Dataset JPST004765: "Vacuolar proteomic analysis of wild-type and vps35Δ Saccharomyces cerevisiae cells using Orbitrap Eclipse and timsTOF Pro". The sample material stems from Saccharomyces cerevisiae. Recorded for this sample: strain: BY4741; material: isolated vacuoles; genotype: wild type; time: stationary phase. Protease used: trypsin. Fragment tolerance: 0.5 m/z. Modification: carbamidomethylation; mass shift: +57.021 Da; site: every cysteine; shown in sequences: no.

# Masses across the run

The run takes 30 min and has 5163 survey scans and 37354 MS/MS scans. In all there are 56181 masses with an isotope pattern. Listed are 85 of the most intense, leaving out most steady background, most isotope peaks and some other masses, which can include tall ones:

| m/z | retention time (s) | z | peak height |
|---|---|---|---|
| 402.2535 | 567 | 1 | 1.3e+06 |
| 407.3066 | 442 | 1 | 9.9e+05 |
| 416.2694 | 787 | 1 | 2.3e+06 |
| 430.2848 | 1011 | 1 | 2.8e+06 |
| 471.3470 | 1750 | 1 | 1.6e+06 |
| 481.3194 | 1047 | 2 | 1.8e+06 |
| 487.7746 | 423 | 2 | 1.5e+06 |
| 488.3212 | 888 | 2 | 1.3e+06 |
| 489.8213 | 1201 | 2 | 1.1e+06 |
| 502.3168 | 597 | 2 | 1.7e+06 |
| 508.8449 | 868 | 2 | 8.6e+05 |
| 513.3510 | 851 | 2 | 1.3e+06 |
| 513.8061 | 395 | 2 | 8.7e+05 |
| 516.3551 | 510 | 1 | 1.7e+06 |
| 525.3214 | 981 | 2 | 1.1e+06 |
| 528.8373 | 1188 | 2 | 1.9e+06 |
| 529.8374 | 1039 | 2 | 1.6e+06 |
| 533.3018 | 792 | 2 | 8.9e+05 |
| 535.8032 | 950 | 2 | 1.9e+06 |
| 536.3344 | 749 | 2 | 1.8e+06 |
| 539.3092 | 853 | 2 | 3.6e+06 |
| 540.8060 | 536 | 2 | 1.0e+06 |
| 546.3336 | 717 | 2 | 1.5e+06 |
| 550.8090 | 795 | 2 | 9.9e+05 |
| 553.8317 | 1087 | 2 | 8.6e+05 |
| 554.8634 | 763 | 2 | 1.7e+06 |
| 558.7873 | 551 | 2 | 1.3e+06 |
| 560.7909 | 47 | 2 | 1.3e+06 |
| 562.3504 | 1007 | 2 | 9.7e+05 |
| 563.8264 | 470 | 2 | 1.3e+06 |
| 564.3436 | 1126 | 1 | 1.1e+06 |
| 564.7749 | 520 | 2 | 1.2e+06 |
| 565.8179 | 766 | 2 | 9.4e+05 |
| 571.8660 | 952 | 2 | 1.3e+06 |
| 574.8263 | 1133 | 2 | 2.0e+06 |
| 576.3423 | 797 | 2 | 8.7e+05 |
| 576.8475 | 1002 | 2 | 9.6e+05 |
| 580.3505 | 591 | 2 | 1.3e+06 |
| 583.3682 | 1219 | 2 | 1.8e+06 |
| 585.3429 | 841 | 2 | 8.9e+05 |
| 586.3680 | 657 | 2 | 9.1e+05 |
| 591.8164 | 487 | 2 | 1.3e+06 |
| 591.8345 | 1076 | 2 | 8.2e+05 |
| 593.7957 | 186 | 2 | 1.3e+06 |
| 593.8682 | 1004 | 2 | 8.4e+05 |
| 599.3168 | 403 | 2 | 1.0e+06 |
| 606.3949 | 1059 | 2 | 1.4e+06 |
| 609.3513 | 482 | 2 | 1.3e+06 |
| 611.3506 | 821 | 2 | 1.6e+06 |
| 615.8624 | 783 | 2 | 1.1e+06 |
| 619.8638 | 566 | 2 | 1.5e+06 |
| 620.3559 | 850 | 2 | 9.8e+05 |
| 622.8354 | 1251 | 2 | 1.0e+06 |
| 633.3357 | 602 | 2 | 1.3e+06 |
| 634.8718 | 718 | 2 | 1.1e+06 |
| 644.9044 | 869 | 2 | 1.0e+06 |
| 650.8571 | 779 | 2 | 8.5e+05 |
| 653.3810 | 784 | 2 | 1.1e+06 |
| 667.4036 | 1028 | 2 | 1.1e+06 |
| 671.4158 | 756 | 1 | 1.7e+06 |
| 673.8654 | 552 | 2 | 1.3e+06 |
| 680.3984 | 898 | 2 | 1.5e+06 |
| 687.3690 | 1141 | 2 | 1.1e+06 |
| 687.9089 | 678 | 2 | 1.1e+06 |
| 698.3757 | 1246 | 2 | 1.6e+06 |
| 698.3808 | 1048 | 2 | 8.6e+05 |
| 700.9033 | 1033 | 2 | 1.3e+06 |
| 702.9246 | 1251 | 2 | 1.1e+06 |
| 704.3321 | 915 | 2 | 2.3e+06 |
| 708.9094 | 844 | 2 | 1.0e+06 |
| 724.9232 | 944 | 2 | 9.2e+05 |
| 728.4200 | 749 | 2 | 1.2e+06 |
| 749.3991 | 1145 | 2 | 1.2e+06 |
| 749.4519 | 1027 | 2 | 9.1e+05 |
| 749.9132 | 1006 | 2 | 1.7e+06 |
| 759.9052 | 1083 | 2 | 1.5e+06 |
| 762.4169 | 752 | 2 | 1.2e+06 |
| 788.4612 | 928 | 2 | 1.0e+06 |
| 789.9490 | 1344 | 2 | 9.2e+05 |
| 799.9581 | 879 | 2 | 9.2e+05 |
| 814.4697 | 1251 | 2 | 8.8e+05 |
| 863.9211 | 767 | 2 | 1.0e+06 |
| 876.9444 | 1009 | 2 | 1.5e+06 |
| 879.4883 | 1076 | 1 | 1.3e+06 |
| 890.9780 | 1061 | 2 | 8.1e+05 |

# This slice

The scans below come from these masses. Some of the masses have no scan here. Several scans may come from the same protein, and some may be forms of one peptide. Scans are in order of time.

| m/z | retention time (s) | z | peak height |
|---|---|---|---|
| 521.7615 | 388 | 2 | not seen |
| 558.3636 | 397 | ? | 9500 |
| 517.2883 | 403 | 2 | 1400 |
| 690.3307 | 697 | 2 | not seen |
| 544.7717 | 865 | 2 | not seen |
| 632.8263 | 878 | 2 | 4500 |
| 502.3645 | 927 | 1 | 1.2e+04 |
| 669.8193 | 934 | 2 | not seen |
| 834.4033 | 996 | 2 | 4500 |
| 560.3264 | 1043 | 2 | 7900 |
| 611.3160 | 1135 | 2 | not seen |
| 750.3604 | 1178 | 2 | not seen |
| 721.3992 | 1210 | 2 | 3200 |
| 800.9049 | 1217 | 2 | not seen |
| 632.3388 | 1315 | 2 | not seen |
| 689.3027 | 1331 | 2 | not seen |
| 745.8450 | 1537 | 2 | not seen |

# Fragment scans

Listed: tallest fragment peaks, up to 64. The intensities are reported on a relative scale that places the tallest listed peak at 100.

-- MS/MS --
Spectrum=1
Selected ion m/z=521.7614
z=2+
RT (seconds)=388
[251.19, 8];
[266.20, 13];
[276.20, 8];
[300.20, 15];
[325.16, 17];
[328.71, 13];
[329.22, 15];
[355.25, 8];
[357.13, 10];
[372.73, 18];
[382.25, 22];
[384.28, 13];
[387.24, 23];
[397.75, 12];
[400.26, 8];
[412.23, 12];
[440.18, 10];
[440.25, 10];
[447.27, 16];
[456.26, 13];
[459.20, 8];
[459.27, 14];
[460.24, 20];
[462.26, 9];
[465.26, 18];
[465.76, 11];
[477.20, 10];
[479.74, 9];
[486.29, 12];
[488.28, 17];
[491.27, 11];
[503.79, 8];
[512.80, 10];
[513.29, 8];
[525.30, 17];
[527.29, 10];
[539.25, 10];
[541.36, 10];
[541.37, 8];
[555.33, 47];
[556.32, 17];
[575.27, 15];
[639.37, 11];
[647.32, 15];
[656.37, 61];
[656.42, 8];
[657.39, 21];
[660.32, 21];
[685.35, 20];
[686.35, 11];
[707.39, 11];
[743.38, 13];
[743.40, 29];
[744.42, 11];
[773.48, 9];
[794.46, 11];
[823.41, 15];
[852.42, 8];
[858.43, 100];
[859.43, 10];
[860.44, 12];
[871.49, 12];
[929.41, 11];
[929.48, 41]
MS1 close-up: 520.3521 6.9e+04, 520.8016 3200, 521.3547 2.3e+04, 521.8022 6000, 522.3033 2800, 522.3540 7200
Fragment assignments: {"555.33": "y5", "656.37": "y6", "328.71": "y6^2", "743.40": "y7", "858.43": "y8", "929.48": "y9", "465.26": "y9^2", "300.20": "b3", "387.24": "b4", "488.28": "b5", "660.32": "b7", "266.20": "y2-18", "639.37": "y6-17", "527.29": "b6-18", "512.80": "precursor-18^2", "556.32": "y5 isotope", "744.42": "y7 isotope", "859.43": "y8 isotope"}
Proposed peptides:
1) LADSTGDVKH (near certain)
Protein: V-type proton ATPase catalytic subunit A (VMA1, P17255)

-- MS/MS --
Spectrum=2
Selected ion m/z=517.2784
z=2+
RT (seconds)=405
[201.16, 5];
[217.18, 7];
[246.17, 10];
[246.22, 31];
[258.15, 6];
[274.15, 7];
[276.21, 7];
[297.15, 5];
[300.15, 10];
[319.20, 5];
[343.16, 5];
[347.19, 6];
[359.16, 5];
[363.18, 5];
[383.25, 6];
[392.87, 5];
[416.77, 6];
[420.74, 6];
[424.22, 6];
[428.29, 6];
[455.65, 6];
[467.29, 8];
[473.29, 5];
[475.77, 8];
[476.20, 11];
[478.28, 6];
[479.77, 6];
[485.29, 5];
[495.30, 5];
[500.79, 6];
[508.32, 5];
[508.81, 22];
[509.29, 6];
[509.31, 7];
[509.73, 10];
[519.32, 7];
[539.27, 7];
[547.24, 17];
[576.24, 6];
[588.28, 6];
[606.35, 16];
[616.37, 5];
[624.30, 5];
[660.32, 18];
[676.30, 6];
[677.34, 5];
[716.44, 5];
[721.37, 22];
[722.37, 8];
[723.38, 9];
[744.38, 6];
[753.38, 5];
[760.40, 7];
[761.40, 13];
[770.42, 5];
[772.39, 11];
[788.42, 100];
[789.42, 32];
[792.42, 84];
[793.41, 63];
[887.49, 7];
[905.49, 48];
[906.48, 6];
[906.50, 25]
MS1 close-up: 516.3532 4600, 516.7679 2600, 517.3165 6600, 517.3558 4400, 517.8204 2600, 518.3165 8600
Fragment assignments: {"246.22": "y2", "519.32": "y5", "606.35": "y6", "721.37": "y7", "792.42": "y8", "905.49": "y9", "428.29": "b4", "616.37": "b6", "788.42": "b8", "770.42": "b8-18", "760.40": "a8", "722.37": "y7 isotope", "789.42": "b8 isotope", "906.48": "y9 isotope"}
Proposed peptides:
1) KLADSTGDVK (near certain)
Protein: V-type proton ATPase catalytic subunit A (VMA1, P17255)

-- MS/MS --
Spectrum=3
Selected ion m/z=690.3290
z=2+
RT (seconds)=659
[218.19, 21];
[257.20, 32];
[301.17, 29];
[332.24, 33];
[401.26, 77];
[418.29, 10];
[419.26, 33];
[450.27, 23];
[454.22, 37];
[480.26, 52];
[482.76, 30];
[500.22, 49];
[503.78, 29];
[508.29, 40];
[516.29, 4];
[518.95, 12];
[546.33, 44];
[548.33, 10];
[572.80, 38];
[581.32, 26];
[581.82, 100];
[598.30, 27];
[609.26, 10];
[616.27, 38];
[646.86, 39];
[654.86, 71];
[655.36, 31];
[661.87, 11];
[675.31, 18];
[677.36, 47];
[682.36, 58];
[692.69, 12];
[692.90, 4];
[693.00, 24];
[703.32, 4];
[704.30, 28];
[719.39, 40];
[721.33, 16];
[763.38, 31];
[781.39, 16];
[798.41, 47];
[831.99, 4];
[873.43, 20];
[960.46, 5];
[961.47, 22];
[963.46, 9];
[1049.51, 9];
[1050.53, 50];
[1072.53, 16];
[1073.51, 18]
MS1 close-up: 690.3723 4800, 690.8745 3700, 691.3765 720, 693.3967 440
Fragment assignments: {"218.19": "y2", "546.33": "y5", "798.41": "y7", "961.47": "y8", "581.32": "y10^2", "654.86": "y11^2", "332.24": "b3", "419.26": "b4", "719.39": "b6", "963.46": "b8", "781.39": "y7-17", "401.26": "b4-18"}
Proposed peptides:
1) AFISYHDEAQKA (near certain)
Protein: V-type proton ATPase catalytic subunit A (VMA1, P17255)

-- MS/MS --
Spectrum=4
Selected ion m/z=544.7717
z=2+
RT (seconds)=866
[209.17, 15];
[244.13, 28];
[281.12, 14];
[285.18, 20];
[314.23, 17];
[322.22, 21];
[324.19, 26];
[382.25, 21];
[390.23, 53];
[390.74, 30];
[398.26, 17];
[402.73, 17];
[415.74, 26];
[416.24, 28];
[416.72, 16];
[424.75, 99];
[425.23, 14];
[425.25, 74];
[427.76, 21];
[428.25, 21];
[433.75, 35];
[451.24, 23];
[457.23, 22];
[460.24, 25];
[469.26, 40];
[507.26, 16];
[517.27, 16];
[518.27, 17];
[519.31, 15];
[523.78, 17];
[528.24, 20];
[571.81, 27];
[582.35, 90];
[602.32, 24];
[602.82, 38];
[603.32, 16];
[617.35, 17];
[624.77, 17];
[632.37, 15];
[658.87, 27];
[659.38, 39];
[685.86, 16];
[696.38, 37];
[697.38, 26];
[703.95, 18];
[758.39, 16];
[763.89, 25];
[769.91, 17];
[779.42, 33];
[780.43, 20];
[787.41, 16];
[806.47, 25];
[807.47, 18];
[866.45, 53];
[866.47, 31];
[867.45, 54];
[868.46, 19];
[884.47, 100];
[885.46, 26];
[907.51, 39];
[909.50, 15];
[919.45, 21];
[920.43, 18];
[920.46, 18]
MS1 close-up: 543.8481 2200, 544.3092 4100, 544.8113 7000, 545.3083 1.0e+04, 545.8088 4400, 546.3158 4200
Fragment assignments: {"507.26": "y5", "285.18": "b2", "382.25": "b3", "469.26": "b4", "582.35": "b5", "696.38": "b6", "884.47": "b8", "451.24": "b4-18", "779.42": "b7-18", "866.45": "b8-18", "885.46": "b8 isotope"}
Proposed peptides:
1) HFPSINTSVS (near certain)
Protein: V-type proton ATPase catalytic subunit A (VMA1, P17255)

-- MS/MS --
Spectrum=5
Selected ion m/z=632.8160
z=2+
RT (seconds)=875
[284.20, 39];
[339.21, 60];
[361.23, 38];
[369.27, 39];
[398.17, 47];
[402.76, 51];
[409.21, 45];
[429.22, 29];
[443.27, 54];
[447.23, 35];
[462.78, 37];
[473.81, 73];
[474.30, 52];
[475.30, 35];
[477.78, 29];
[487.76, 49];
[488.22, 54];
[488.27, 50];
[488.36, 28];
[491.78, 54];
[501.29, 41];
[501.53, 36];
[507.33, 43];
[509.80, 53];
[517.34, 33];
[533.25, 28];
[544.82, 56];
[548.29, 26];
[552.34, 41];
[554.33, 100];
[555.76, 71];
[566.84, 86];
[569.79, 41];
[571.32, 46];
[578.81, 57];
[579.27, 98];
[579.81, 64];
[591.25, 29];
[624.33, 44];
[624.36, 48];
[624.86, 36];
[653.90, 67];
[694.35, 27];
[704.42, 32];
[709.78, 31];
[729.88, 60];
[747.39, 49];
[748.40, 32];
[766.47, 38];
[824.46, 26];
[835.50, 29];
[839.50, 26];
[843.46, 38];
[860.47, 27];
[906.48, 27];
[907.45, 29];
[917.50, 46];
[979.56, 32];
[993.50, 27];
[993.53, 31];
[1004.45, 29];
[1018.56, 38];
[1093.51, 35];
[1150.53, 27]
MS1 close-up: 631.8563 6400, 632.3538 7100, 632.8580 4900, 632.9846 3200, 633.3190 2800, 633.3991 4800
Fragment assignments: {"704.42": "y6", "906.48": "y8", "993.53": "y9", "474.30": "b5", "917.50": "b9", "1018.56": "b10", "488.36": "y9-18^2", "533.25": "a6"}
Proposed peptides:
1) SALSDSDKITLD (near certain)
Protein: V-type proton ATPase catalytic subunit A (VMA1, P17255)

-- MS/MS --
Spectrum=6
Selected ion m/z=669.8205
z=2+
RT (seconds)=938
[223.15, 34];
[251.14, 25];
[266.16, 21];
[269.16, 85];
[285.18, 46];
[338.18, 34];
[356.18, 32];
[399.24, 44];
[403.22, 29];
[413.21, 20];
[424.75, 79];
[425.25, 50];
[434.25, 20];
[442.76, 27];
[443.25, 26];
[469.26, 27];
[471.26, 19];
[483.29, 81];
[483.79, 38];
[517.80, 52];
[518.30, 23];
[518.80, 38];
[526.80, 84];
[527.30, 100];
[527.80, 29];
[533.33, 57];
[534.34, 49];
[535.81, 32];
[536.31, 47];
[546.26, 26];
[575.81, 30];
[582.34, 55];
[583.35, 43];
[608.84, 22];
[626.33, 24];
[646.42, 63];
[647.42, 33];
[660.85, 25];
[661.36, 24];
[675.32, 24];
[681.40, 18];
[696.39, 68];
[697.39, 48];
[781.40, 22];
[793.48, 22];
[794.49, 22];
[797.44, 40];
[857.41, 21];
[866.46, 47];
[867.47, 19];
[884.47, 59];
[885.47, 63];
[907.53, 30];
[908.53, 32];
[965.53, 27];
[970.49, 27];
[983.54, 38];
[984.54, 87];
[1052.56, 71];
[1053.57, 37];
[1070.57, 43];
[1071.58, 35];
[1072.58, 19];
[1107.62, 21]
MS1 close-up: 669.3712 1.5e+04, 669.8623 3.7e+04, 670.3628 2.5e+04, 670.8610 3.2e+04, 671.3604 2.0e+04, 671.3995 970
Compared with scan 4, the neutral mass is about 250.10 Da heavier. Recurring here: scan 4's b2, b4, b5, b6 and b8.
Fragment assignments: {"269.16": "y2", "356.18": "y3", "285.18": "b2", "469.26": "b4", "582.34": "b5", "696.39": "b6", "797.44": "b7", "884.47": "b8", "442.76": "b8^2", "983.54": "b9", "1070.57": "b10", "251.14": "y2-18", "866.46": "b8-18", "965.53": "b9-18", "1052.56": "b10-18", "660.85": "precursor-18^2", "1053.57": "b10-18 isotope", "1071.58": "b10 isotope"}
Proposed peptides:
1) HFPSINTSVSYS (near certain)
Protein: V-type proton ATPase catalytic subunit A (VMA1, P17255)

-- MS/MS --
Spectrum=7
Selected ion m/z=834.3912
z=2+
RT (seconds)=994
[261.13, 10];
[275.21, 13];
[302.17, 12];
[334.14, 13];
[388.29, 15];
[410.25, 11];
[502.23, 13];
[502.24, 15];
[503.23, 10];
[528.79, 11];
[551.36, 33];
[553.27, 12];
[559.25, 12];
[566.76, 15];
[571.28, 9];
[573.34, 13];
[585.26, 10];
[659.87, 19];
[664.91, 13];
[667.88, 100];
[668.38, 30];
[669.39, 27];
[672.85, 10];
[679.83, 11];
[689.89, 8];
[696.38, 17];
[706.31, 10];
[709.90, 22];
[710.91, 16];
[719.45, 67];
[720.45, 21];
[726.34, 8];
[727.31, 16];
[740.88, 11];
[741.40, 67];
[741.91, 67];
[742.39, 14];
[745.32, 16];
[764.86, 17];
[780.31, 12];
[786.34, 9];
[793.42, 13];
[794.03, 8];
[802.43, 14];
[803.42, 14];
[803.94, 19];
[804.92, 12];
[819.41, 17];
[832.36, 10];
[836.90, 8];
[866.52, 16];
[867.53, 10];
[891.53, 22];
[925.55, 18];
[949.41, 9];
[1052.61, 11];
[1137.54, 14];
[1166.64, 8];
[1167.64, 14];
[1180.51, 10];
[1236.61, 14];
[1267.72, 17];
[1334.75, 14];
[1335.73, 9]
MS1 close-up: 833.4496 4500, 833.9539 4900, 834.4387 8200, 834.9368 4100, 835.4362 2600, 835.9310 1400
Fragment assignments: {"275.21": "y3", "388.29": "y4", "551.36": "y5", "719.45": "y7", "866.52": "y8", "1166.64": "y11", "1334.75": "y13", "667.88": "y13^2", "741.40": "y14^2", "334.14": "b3", "502.24": "b5", "745.32": "b7", "802.43": "b8", "949.41": "b9", "727.31": "b7-18", "720.45": "y7 isotope", "867.53": "y8 isotope", "1335.73": "y13 isotope"}
Proposed peptides:
1) GEM(+15.99)PADQGFPAYLGAK (near certain)
Protein: V-type proton ATPase catalytic subunit A (VMA1, P17255)

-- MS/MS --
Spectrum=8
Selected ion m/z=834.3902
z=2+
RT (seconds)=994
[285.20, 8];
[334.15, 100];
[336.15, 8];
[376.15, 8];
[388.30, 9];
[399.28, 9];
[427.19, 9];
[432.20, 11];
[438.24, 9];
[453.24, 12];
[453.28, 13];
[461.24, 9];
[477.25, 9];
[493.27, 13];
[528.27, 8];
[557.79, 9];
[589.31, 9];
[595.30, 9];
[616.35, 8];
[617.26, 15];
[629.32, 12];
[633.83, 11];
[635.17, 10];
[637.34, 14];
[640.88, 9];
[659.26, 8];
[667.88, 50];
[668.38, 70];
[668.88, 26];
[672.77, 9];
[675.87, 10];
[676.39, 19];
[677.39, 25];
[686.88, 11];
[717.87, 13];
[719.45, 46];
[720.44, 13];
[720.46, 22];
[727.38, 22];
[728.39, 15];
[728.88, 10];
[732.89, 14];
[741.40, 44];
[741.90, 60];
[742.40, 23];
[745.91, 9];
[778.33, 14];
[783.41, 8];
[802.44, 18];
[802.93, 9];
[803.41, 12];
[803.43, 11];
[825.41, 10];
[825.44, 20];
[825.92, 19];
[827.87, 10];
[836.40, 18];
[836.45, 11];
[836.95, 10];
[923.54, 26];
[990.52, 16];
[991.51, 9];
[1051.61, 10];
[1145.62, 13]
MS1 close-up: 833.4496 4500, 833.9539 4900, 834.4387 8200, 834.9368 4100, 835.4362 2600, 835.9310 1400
Same precursor as scan 7 and at about the same time. The peaks in common include that scan's b3, b8, y4, y7, y13^2 and y14^2.
Fragment assignments: {"388.30": "y4", "719.45": "y7", "923.54": "y9", "1051.61": "y10", "667.88": "y13^2", "741.40": "y14^2", "334.15": "b3", "617.26": "b6", "802.44": "b8", "727.38": "b7-18", "589.31": "a6", "825.44": "precursor-18^2", "720.44": "y7 isotope"}
Proposed peptides:
1) GEM(+15.99)PADQGFPAYLGAK (likely)
Protein: V-type proton ATPase catalytic subunit A (VMA1, P17255), if the peptide is right

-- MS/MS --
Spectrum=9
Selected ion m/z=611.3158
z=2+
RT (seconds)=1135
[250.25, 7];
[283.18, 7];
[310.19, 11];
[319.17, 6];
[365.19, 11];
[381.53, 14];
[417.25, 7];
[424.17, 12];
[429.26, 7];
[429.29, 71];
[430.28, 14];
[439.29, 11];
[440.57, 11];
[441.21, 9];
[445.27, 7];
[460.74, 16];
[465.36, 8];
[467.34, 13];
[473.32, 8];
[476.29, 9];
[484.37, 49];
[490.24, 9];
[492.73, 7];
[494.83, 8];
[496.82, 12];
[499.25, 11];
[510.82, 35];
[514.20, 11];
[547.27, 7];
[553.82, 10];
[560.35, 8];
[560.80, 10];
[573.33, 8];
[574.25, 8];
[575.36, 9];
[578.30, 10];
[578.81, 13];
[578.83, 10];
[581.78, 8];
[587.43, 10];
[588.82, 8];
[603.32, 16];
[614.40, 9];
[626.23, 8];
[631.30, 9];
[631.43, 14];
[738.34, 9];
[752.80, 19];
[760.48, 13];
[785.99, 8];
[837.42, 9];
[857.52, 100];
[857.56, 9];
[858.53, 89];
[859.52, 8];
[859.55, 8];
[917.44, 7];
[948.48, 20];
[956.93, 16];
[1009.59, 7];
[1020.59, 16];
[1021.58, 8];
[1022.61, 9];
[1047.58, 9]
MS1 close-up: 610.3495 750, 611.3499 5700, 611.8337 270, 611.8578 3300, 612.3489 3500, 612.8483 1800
Fragment assignments: {"484.37": "y4", "631.43": "y5", "760.48": "y6", "857.52": "y7", "429.29": "y7^2", "1020.59": "y8", "510.82": "y8^2", "365.19": "b3", "738.34": "b6", "1047.58": "b9", "467.34": "y4-17", "614.40": "y5-17", "445.27": "b4-17", "573.33": "b5-18", "917.44": "b8-17", "1021.58": "y8 isotope"}
Proposed peptides:
1) SNYPEFPVLR (near certain)
Protein: V-type proton ATPase catalytic subunit A (VMA1, P17255)

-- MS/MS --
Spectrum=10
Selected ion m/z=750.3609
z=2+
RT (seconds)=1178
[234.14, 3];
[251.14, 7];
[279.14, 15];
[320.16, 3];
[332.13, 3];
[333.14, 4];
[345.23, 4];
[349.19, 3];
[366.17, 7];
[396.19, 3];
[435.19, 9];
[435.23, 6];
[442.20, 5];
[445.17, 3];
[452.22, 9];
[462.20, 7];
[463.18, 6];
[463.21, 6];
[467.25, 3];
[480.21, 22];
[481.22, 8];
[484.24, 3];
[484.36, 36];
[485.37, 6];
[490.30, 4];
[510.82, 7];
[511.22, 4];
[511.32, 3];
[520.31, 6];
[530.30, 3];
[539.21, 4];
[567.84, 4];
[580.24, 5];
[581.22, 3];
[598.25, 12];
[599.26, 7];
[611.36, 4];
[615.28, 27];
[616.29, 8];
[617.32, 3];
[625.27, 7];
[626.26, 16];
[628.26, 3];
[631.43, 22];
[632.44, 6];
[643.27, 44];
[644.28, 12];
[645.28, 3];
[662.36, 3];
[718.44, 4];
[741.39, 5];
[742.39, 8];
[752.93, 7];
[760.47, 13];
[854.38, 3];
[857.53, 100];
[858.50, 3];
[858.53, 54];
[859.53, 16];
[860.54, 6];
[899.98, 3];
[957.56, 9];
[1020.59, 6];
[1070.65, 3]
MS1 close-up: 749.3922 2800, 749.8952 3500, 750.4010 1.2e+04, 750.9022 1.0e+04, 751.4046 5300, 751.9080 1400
Relative to scan 9, the neutral mass is about 278.09 Da heavier. Recurring here: that scan's y4, y5, y6, y7, y8 and y8^2. Moved by the same mass, divided by the ion's charge: that scan's b3 to 643.27 (b5 here), y7^2 to 567.84 (y9^2 here).
Fragment assignments: {"484.36": "y4", "631.43": "y5", "760.47": "y6", "857.53": "y7", "1020.59": "y8", "510.82": "y8^2", "567.84": "y9^2", "611.36": "y10^2", "279.14": "b2", "366.17": "b3", "480.21": "b4", "643.27": "b5", "462.20": "b4-18", "625.27": "b5-18", "626.26": "b5-17", "251.14": "a2", "452.22": "a4", "615.28": "a5", "741.39": "precursor-18^2", "481.22": "b4 isotope", "485.37": "y4 isotope", "632.44": "y5 isotope", "644.28": "b5 isotope", "858.50": "y7 isotope"}
Proposed peptides:
1) YDSNYPEFPVLR (near certain)
Protein: V-type proton ATPase catalytic subunit A (VMA1, P17255)

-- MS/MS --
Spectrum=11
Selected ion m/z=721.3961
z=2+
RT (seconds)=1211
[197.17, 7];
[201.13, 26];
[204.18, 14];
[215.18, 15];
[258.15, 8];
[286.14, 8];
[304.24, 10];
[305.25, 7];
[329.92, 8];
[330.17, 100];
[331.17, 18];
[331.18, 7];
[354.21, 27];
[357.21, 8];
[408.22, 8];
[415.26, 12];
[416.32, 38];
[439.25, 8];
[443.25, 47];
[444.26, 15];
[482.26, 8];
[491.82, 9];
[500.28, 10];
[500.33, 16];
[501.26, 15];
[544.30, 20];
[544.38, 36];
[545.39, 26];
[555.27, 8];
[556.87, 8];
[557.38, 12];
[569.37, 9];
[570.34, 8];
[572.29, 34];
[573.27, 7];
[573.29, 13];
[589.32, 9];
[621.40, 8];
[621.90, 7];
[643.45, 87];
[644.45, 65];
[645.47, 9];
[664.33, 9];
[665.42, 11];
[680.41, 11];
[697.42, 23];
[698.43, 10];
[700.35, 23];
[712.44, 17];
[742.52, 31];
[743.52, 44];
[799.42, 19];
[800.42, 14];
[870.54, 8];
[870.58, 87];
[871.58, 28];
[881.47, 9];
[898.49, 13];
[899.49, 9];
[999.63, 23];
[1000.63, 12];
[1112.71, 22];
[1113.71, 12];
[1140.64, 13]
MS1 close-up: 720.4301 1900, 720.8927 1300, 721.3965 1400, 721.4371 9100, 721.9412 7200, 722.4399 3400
Fragment assignments: {"204.18": "y2", "416.32": "y4", "544.38": "y5", "643.45": "y6", "742.52": "y7", "870.58": "y8", "999.63": "y9", "500.33": "y9^2", "1112.71": "y10", "556.87": "y10^2", "621.40": "y11^2", "201.13": "b2", "330.17": "b3", "443.25": "b4", "572.29": "b5", "700.35": "b6", "799.42": "b7", "898.49": "b8", "555.27": "b5-17", "881.47": "b8-17", "415.26": "a4", "712.44": "precursor-18^2", "444.26": "b4 isotope", "573.27": "b5 isotope", "871.58": "y8 isotope", "899.49": "b8 isotope", "1000.63": "y9 isotope", "1113.71": "y10 isotope"}
Proposed peptides:
1) AEELEQVVQLVGK (near certain)
Protein: V-type proton ATPase catalytic subunit A (VMA1, P17255)

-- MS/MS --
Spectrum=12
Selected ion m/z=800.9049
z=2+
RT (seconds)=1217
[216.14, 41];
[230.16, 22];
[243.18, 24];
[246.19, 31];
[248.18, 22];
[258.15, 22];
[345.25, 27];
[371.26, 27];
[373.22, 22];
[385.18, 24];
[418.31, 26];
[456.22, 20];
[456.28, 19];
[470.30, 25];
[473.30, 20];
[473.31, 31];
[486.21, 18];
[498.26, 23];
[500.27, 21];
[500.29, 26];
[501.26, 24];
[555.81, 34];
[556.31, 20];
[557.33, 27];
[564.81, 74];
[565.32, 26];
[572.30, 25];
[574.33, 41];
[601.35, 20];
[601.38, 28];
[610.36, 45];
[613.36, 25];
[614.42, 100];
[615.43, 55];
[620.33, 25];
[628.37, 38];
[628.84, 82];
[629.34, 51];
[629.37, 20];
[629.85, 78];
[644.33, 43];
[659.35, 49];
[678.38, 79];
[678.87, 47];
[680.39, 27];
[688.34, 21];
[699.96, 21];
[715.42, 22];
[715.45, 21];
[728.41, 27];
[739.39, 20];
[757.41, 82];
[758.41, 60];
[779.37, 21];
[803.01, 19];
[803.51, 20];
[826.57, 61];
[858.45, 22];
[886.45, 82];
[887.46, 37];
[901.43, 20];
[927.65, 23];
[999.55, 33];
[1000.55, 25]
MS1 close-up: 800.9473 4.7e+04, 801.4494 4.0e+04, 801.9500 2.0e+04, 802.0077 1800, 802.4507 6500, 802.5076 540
Fragment assignments: {"246.19": "y2", "345.25": "y3", "473.31": "y4", "715.42": "y6", "243.18": "b2", "557.33": "b5", "628.37": "b6", "757.41": "b7", "886.45": "b8", "999.55": "b9", "456.28": "y4-17", "610.36": "b6-18", "739.39": "b7-18", "858.45": "a8", "887.46": "b8 isotope", "1000.55": "b9 isotope"}
Proposed peptides:
1) EILSNAEELEQVVQ (near certain)
Protein: V-type proton ATPase catalytic subunit A (VMA1, P17255)

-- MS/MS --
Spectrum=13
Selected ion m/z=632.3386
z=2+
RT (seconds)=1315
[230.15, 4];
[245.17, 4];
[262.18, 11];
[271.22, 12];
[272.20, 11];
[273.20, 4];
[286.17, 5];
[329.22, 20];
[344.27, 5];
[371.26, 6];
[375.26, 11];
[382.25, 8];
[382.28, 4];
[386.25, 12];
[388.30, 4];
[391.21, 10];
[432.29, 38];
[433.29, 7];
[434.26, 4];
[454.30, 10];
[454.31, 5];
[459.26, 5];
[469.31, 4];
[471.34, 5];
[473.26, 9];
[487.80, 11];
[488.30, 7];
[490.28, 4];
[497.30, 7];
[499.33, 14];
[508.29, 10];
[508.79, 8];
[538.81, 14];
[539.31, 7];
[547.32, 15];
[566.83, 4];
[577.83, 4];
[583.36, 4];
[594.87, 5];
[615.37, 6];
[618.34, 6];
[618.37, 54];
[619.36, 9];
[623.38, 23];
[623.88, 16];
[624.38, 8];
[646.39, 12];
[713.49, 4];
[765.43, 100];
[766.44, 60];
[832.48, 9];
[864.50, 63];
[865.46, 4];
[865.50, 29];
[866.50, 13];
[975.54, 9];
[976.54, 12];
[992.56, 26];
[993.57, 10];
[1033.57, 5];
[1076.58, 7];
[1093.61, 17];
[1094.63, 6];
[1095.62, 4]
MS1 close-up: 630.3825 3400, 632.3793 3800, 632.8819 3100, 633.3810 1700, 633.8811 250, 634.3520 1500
Fragment assignments: {"262.18": "y2", "375.26": "y3", "432.29": "y4", "618.37": "y5", "765.43": "y6", "864.50": "y7", "992.56": "y8", "1093.61": "y9", "547.32": "y9^2", "272.20": "b3", "499.33": "b5", "646.39": "b6", "832.48": "b7", "245.17": "y2-17", "975.54": "y8-17", "487.80": "y8-18^2", "1076.58": "y9-17", "382.25": "b4-18", "471.34": "a5", "623.38": "precursor-18^2", "433.29": "y4 isotope", "619.36": "y5 isotope", "766.44": "y6 isotope", "865.46": "y7 isotope", "993.57": "y8 isotope", "1094.63": "y9 isotope"}
Proposed peptides:
1) GITQVFWGLDK (near certain)
Protein: V-type proton ATPase catalytic subunit A (VMA1, P17255)

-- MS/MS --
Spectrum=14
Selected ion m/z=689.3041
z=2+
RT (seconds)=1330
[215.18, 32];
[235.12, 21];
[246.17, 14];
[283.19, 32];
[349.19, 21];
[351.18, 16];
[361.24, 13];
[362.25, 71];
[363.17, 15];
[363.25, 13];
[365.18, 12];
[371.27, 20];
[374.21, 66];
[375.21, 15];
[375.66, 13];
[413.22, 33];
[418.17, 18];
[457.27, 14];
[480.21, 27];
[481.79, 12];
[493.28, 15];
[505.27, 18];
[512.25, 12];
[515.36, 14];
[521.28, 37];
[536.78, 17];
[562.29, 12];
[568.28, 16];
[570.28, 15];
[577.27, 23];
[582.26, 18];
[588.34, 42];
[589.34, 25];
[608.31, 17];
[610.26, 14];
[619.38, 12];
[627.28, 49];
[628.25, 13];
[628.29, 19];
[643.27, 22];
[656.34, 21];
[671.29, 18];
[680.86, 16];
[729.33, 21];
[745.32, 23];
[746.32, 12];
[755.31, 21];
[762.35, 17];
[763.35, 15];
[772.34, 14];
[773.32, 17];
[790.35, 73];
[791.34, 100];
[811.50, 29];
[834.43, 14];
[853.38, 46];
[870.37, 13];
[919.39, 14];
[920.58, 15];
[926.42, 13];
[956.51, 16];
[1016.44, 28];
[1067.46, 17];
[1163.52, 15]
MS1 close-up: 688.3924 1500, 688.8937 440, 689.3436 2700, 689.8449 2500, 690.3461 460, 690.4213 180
Fragment assignments: {"215.18": "y2", "362.25": "y3", "588.34": "y5", "1067.46": "y9", "627.28": "b5", "790.35": "b6", "1016.44": "b8", "1163.52": "b9", "570.28": "y5-18", "610.26": "b5-17", "772.34": "b6-18", "773.32": "b6-17", "870.37": "b7-17", "283.19": "a2", "762.35": "a6", "363.17": "y3 isotope", "628.25": "b5 isotope"}
Proposed peptides:
1) FYDSNYPEFPV (near certain)
Protein: V-type proton ATPase catalytic subunit A (VMA1, P17255)

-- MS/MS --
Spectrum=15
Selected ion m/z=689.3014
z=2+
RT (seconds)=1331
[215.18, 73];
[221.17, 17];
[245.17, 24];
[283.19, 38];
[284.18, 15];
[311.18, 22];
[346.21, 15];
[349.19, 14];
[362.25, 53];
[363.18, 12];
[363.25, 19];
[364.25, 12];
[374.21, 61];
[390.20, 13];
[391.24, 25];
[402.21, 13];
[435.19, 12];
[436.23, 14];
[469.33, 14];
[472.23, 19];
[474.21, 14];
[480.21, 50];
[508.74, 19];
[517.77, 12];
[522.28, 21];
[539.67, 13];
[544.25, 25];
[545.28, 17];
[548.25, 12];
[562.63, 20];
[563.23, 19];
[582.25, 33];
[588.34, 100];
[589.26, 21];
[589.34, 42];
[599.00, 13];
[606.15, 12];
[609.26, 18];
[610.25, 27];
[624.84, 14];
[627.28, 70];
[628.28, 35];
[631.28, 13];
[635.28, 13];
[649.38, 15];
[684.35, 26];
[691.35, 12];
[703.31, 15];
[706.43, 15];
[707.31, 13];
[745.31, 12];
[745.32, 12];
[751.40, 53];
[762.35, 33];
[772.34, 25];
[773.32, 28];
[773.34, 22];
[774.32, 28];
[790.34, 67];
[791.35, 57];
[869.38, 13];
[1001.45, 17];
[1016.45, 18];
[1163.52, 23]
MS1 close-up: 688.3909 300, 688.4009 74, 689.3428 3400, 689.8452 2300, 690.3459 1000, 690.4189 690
The same precursor as scan 14 and at about the same time. Shared peaks include that scan's b5, b6, b8, b9, y2, y3 and y5.
Fragment assignments: {"215.18": "y2", "362.25": "y3", "588.34": "y5", "751.40": "y6", "311.18": "b2", "627.28": "b5", "790.34": "b6", "1016.45": "b8", "1163.52": "b9", "609.26": "b5-18", "610.25": "b5-17", "772.34": "b6-18", "773.32": "b6-17", "869.38": "b7-18", "283.19": "a2", "363.18": "y3 isotope", "589.26": "y5 isotope", "628.28": "b5 isotope"}
Proposed peptides:
1) FYDSNYPEFPV (near certain)
Protein: V-type proton ATPase catalytic subunit A (VMA1, P17255)

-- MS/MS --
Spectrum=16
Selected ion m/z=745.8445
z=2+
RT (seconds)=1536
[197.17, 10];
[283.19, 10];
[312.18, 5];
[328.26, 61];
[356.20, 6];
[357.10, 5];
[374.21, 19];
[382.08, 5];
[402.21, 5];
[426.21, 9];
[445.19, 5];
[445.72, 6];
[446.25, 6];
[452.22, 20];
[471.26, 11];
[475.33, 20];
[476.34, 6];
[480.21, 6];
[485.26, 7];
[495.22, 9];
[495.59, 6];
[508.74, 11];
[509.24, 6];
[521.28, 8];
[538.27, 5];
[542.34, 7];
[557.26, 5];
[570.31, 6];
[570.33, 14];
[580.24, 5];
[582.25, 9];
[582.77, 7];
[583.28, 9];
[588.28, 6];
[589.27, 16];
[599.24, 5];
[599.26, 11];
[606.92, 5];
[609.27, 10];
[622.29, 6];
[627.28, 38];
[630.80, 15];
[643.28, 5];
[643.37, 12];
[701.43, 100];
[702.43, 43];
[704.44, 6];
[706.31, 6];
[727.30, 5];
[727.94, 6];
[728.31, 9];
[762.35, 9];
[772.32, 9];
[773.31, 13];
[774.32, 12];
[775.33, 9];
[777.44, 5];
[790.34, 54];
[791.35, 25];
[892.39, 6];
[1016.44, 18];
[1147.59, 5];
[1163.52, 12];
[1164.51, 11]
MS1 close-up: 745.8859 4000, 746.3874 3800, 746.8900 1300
Relative to scan 14, the neutral mass is about 113.08 Da heavier. Recurring here: scan 14's b5, b6, b8 and b9. Shifted by that mass: that scan's y2 to 328.26 (y3 here), y3 to 475.33 (y4 here), y5 to 701.43 (y6 here).
Fragment assignments: {"328.26": "y3", "475.33": "y4", "701.43": "y6", "426.21": "b3", "627.28": "b5", "790.34": "b6", "1016.44": "b8", "1163.52": "b9", "495.22": "b4-18", "609.27": "b5-18", "772.32": "b6-18", "773.31": "b6-17", "283.19": "a2", "485.26": "a4", "599.26": "a5", "762.35": "a6", "476.34": "y4 isotope", "702.43": "y6 isotope", "791.35": "b6 isotope"}
Proposed peptides:
1) FYDSNYPEFPVL (very likely)
Protein: V-type proton ATPase catalytic subunit A (VMA1, P17255)

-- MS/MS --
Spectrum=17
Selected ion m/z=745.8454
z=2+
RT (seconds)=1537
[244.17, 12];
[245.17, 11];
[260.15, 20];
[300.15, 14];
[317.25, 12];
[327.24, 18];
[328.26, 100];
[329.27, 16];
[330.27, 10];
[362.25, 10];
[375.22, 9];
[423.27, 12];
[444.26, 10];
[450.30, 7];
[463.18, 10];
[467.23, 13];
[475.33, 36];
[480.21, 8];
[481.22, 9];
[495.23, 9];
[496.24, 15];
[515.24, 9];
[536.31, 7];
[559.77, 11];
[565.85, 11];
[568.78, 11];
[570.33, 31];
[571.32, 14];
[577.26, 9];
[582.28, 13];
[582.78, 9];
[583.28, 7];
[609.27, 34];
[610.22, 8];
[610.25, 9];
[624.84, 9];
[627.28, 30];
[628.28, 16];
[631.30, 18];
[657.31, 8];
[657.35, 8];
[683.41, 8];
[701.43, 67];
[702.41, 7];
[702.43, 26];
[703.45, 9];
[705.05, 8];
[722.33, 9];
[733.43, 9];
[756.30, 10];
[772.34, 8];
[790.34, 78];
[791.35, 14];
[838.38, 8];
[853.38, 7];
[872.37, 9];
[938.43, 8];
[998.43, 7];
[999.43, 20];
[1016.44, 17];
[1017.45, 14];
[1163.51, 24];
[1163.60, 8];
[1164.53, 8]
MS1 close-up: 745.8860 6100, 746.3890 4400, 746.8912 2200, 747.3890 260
The same precursor as scan 16 and at about the same time. Shared peaks include scan 16's b5, b6, b8, b9, y3, y4 and y6.
Fragment assignments: {"328.26": "y3", "475.33": "y4", "701.43": "y6", "627.28": "b5", "790.34": "b6", "1016.44": "b8", "1163.51": "b9", "683.41": "y6-18", "495.23": "b4-18", "609.27": "b5-18", "772.34": "b6-18", "998.43": "b8-18", "999.43": "b8-17", "628.28": "b5 isotope", "702.41": "y6 isotope", "791.35": "b6 isotope"}
Proposed peptides:
1) FYDSNYPEFPVL (very likely)
Protein: V-type proton ATPase catalytic subunit A (VMA1, P17255)

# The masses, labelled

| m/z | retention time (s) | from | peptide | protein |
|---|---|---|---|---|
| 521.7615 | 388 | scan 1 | LADSTGDVKH | VMA1 |
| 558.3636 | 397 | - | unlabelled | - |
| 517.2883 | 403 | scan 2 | KLADSTGDVK | VMA1 |
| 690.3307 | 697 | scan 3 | AFISYHDEAQKA | VMA1 |
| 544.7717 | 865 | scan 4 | HFPSINTSVS | VMA1 |
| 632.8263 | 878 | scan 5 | SALSDSDKITLD | VMA1 |
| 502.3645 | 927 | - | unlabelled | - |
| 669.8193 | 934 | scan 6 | HFPSINTSVSYS | VMA1 |
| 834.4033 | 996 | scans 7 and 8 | GEM(+15.99)PADQGFPAYLGAK | VMA1 |
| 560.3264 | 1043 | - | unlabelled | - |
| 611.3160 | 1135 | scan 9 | SNYPEFPVLR | VMA1 |
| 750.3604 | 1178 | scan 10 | YDSNYPEFPVLR | VMA1 |
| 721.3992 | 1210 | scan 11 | AEELEQVVQLVGK | VMA1 |
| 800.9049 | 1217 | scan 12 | EILSNAEELEQVVQ | VMA1 |
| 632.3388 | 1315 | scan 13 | GITQVFWGLDK | VMA1 |
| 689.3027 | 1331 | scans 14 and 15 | FYDSNYPEFPV | VMA1 |
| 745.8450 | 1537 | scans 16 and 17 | FYDSNYPEFPVL | VMA1 |

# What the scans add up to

- Scans 1, 2, 3, 4, 5, 6, 7, 9, 10, 11, 12, 13, 14, 15, 16 and 17: 14 peptides of V-type proton ATPase catalytic subunit A (VMA1, P17255). These scans cover residues 827-842, 888-898, 905-916, 925-937, 942-971, 1004-1015 and 1024-1034 of its 1071 residues. Scan 8 may belong here too.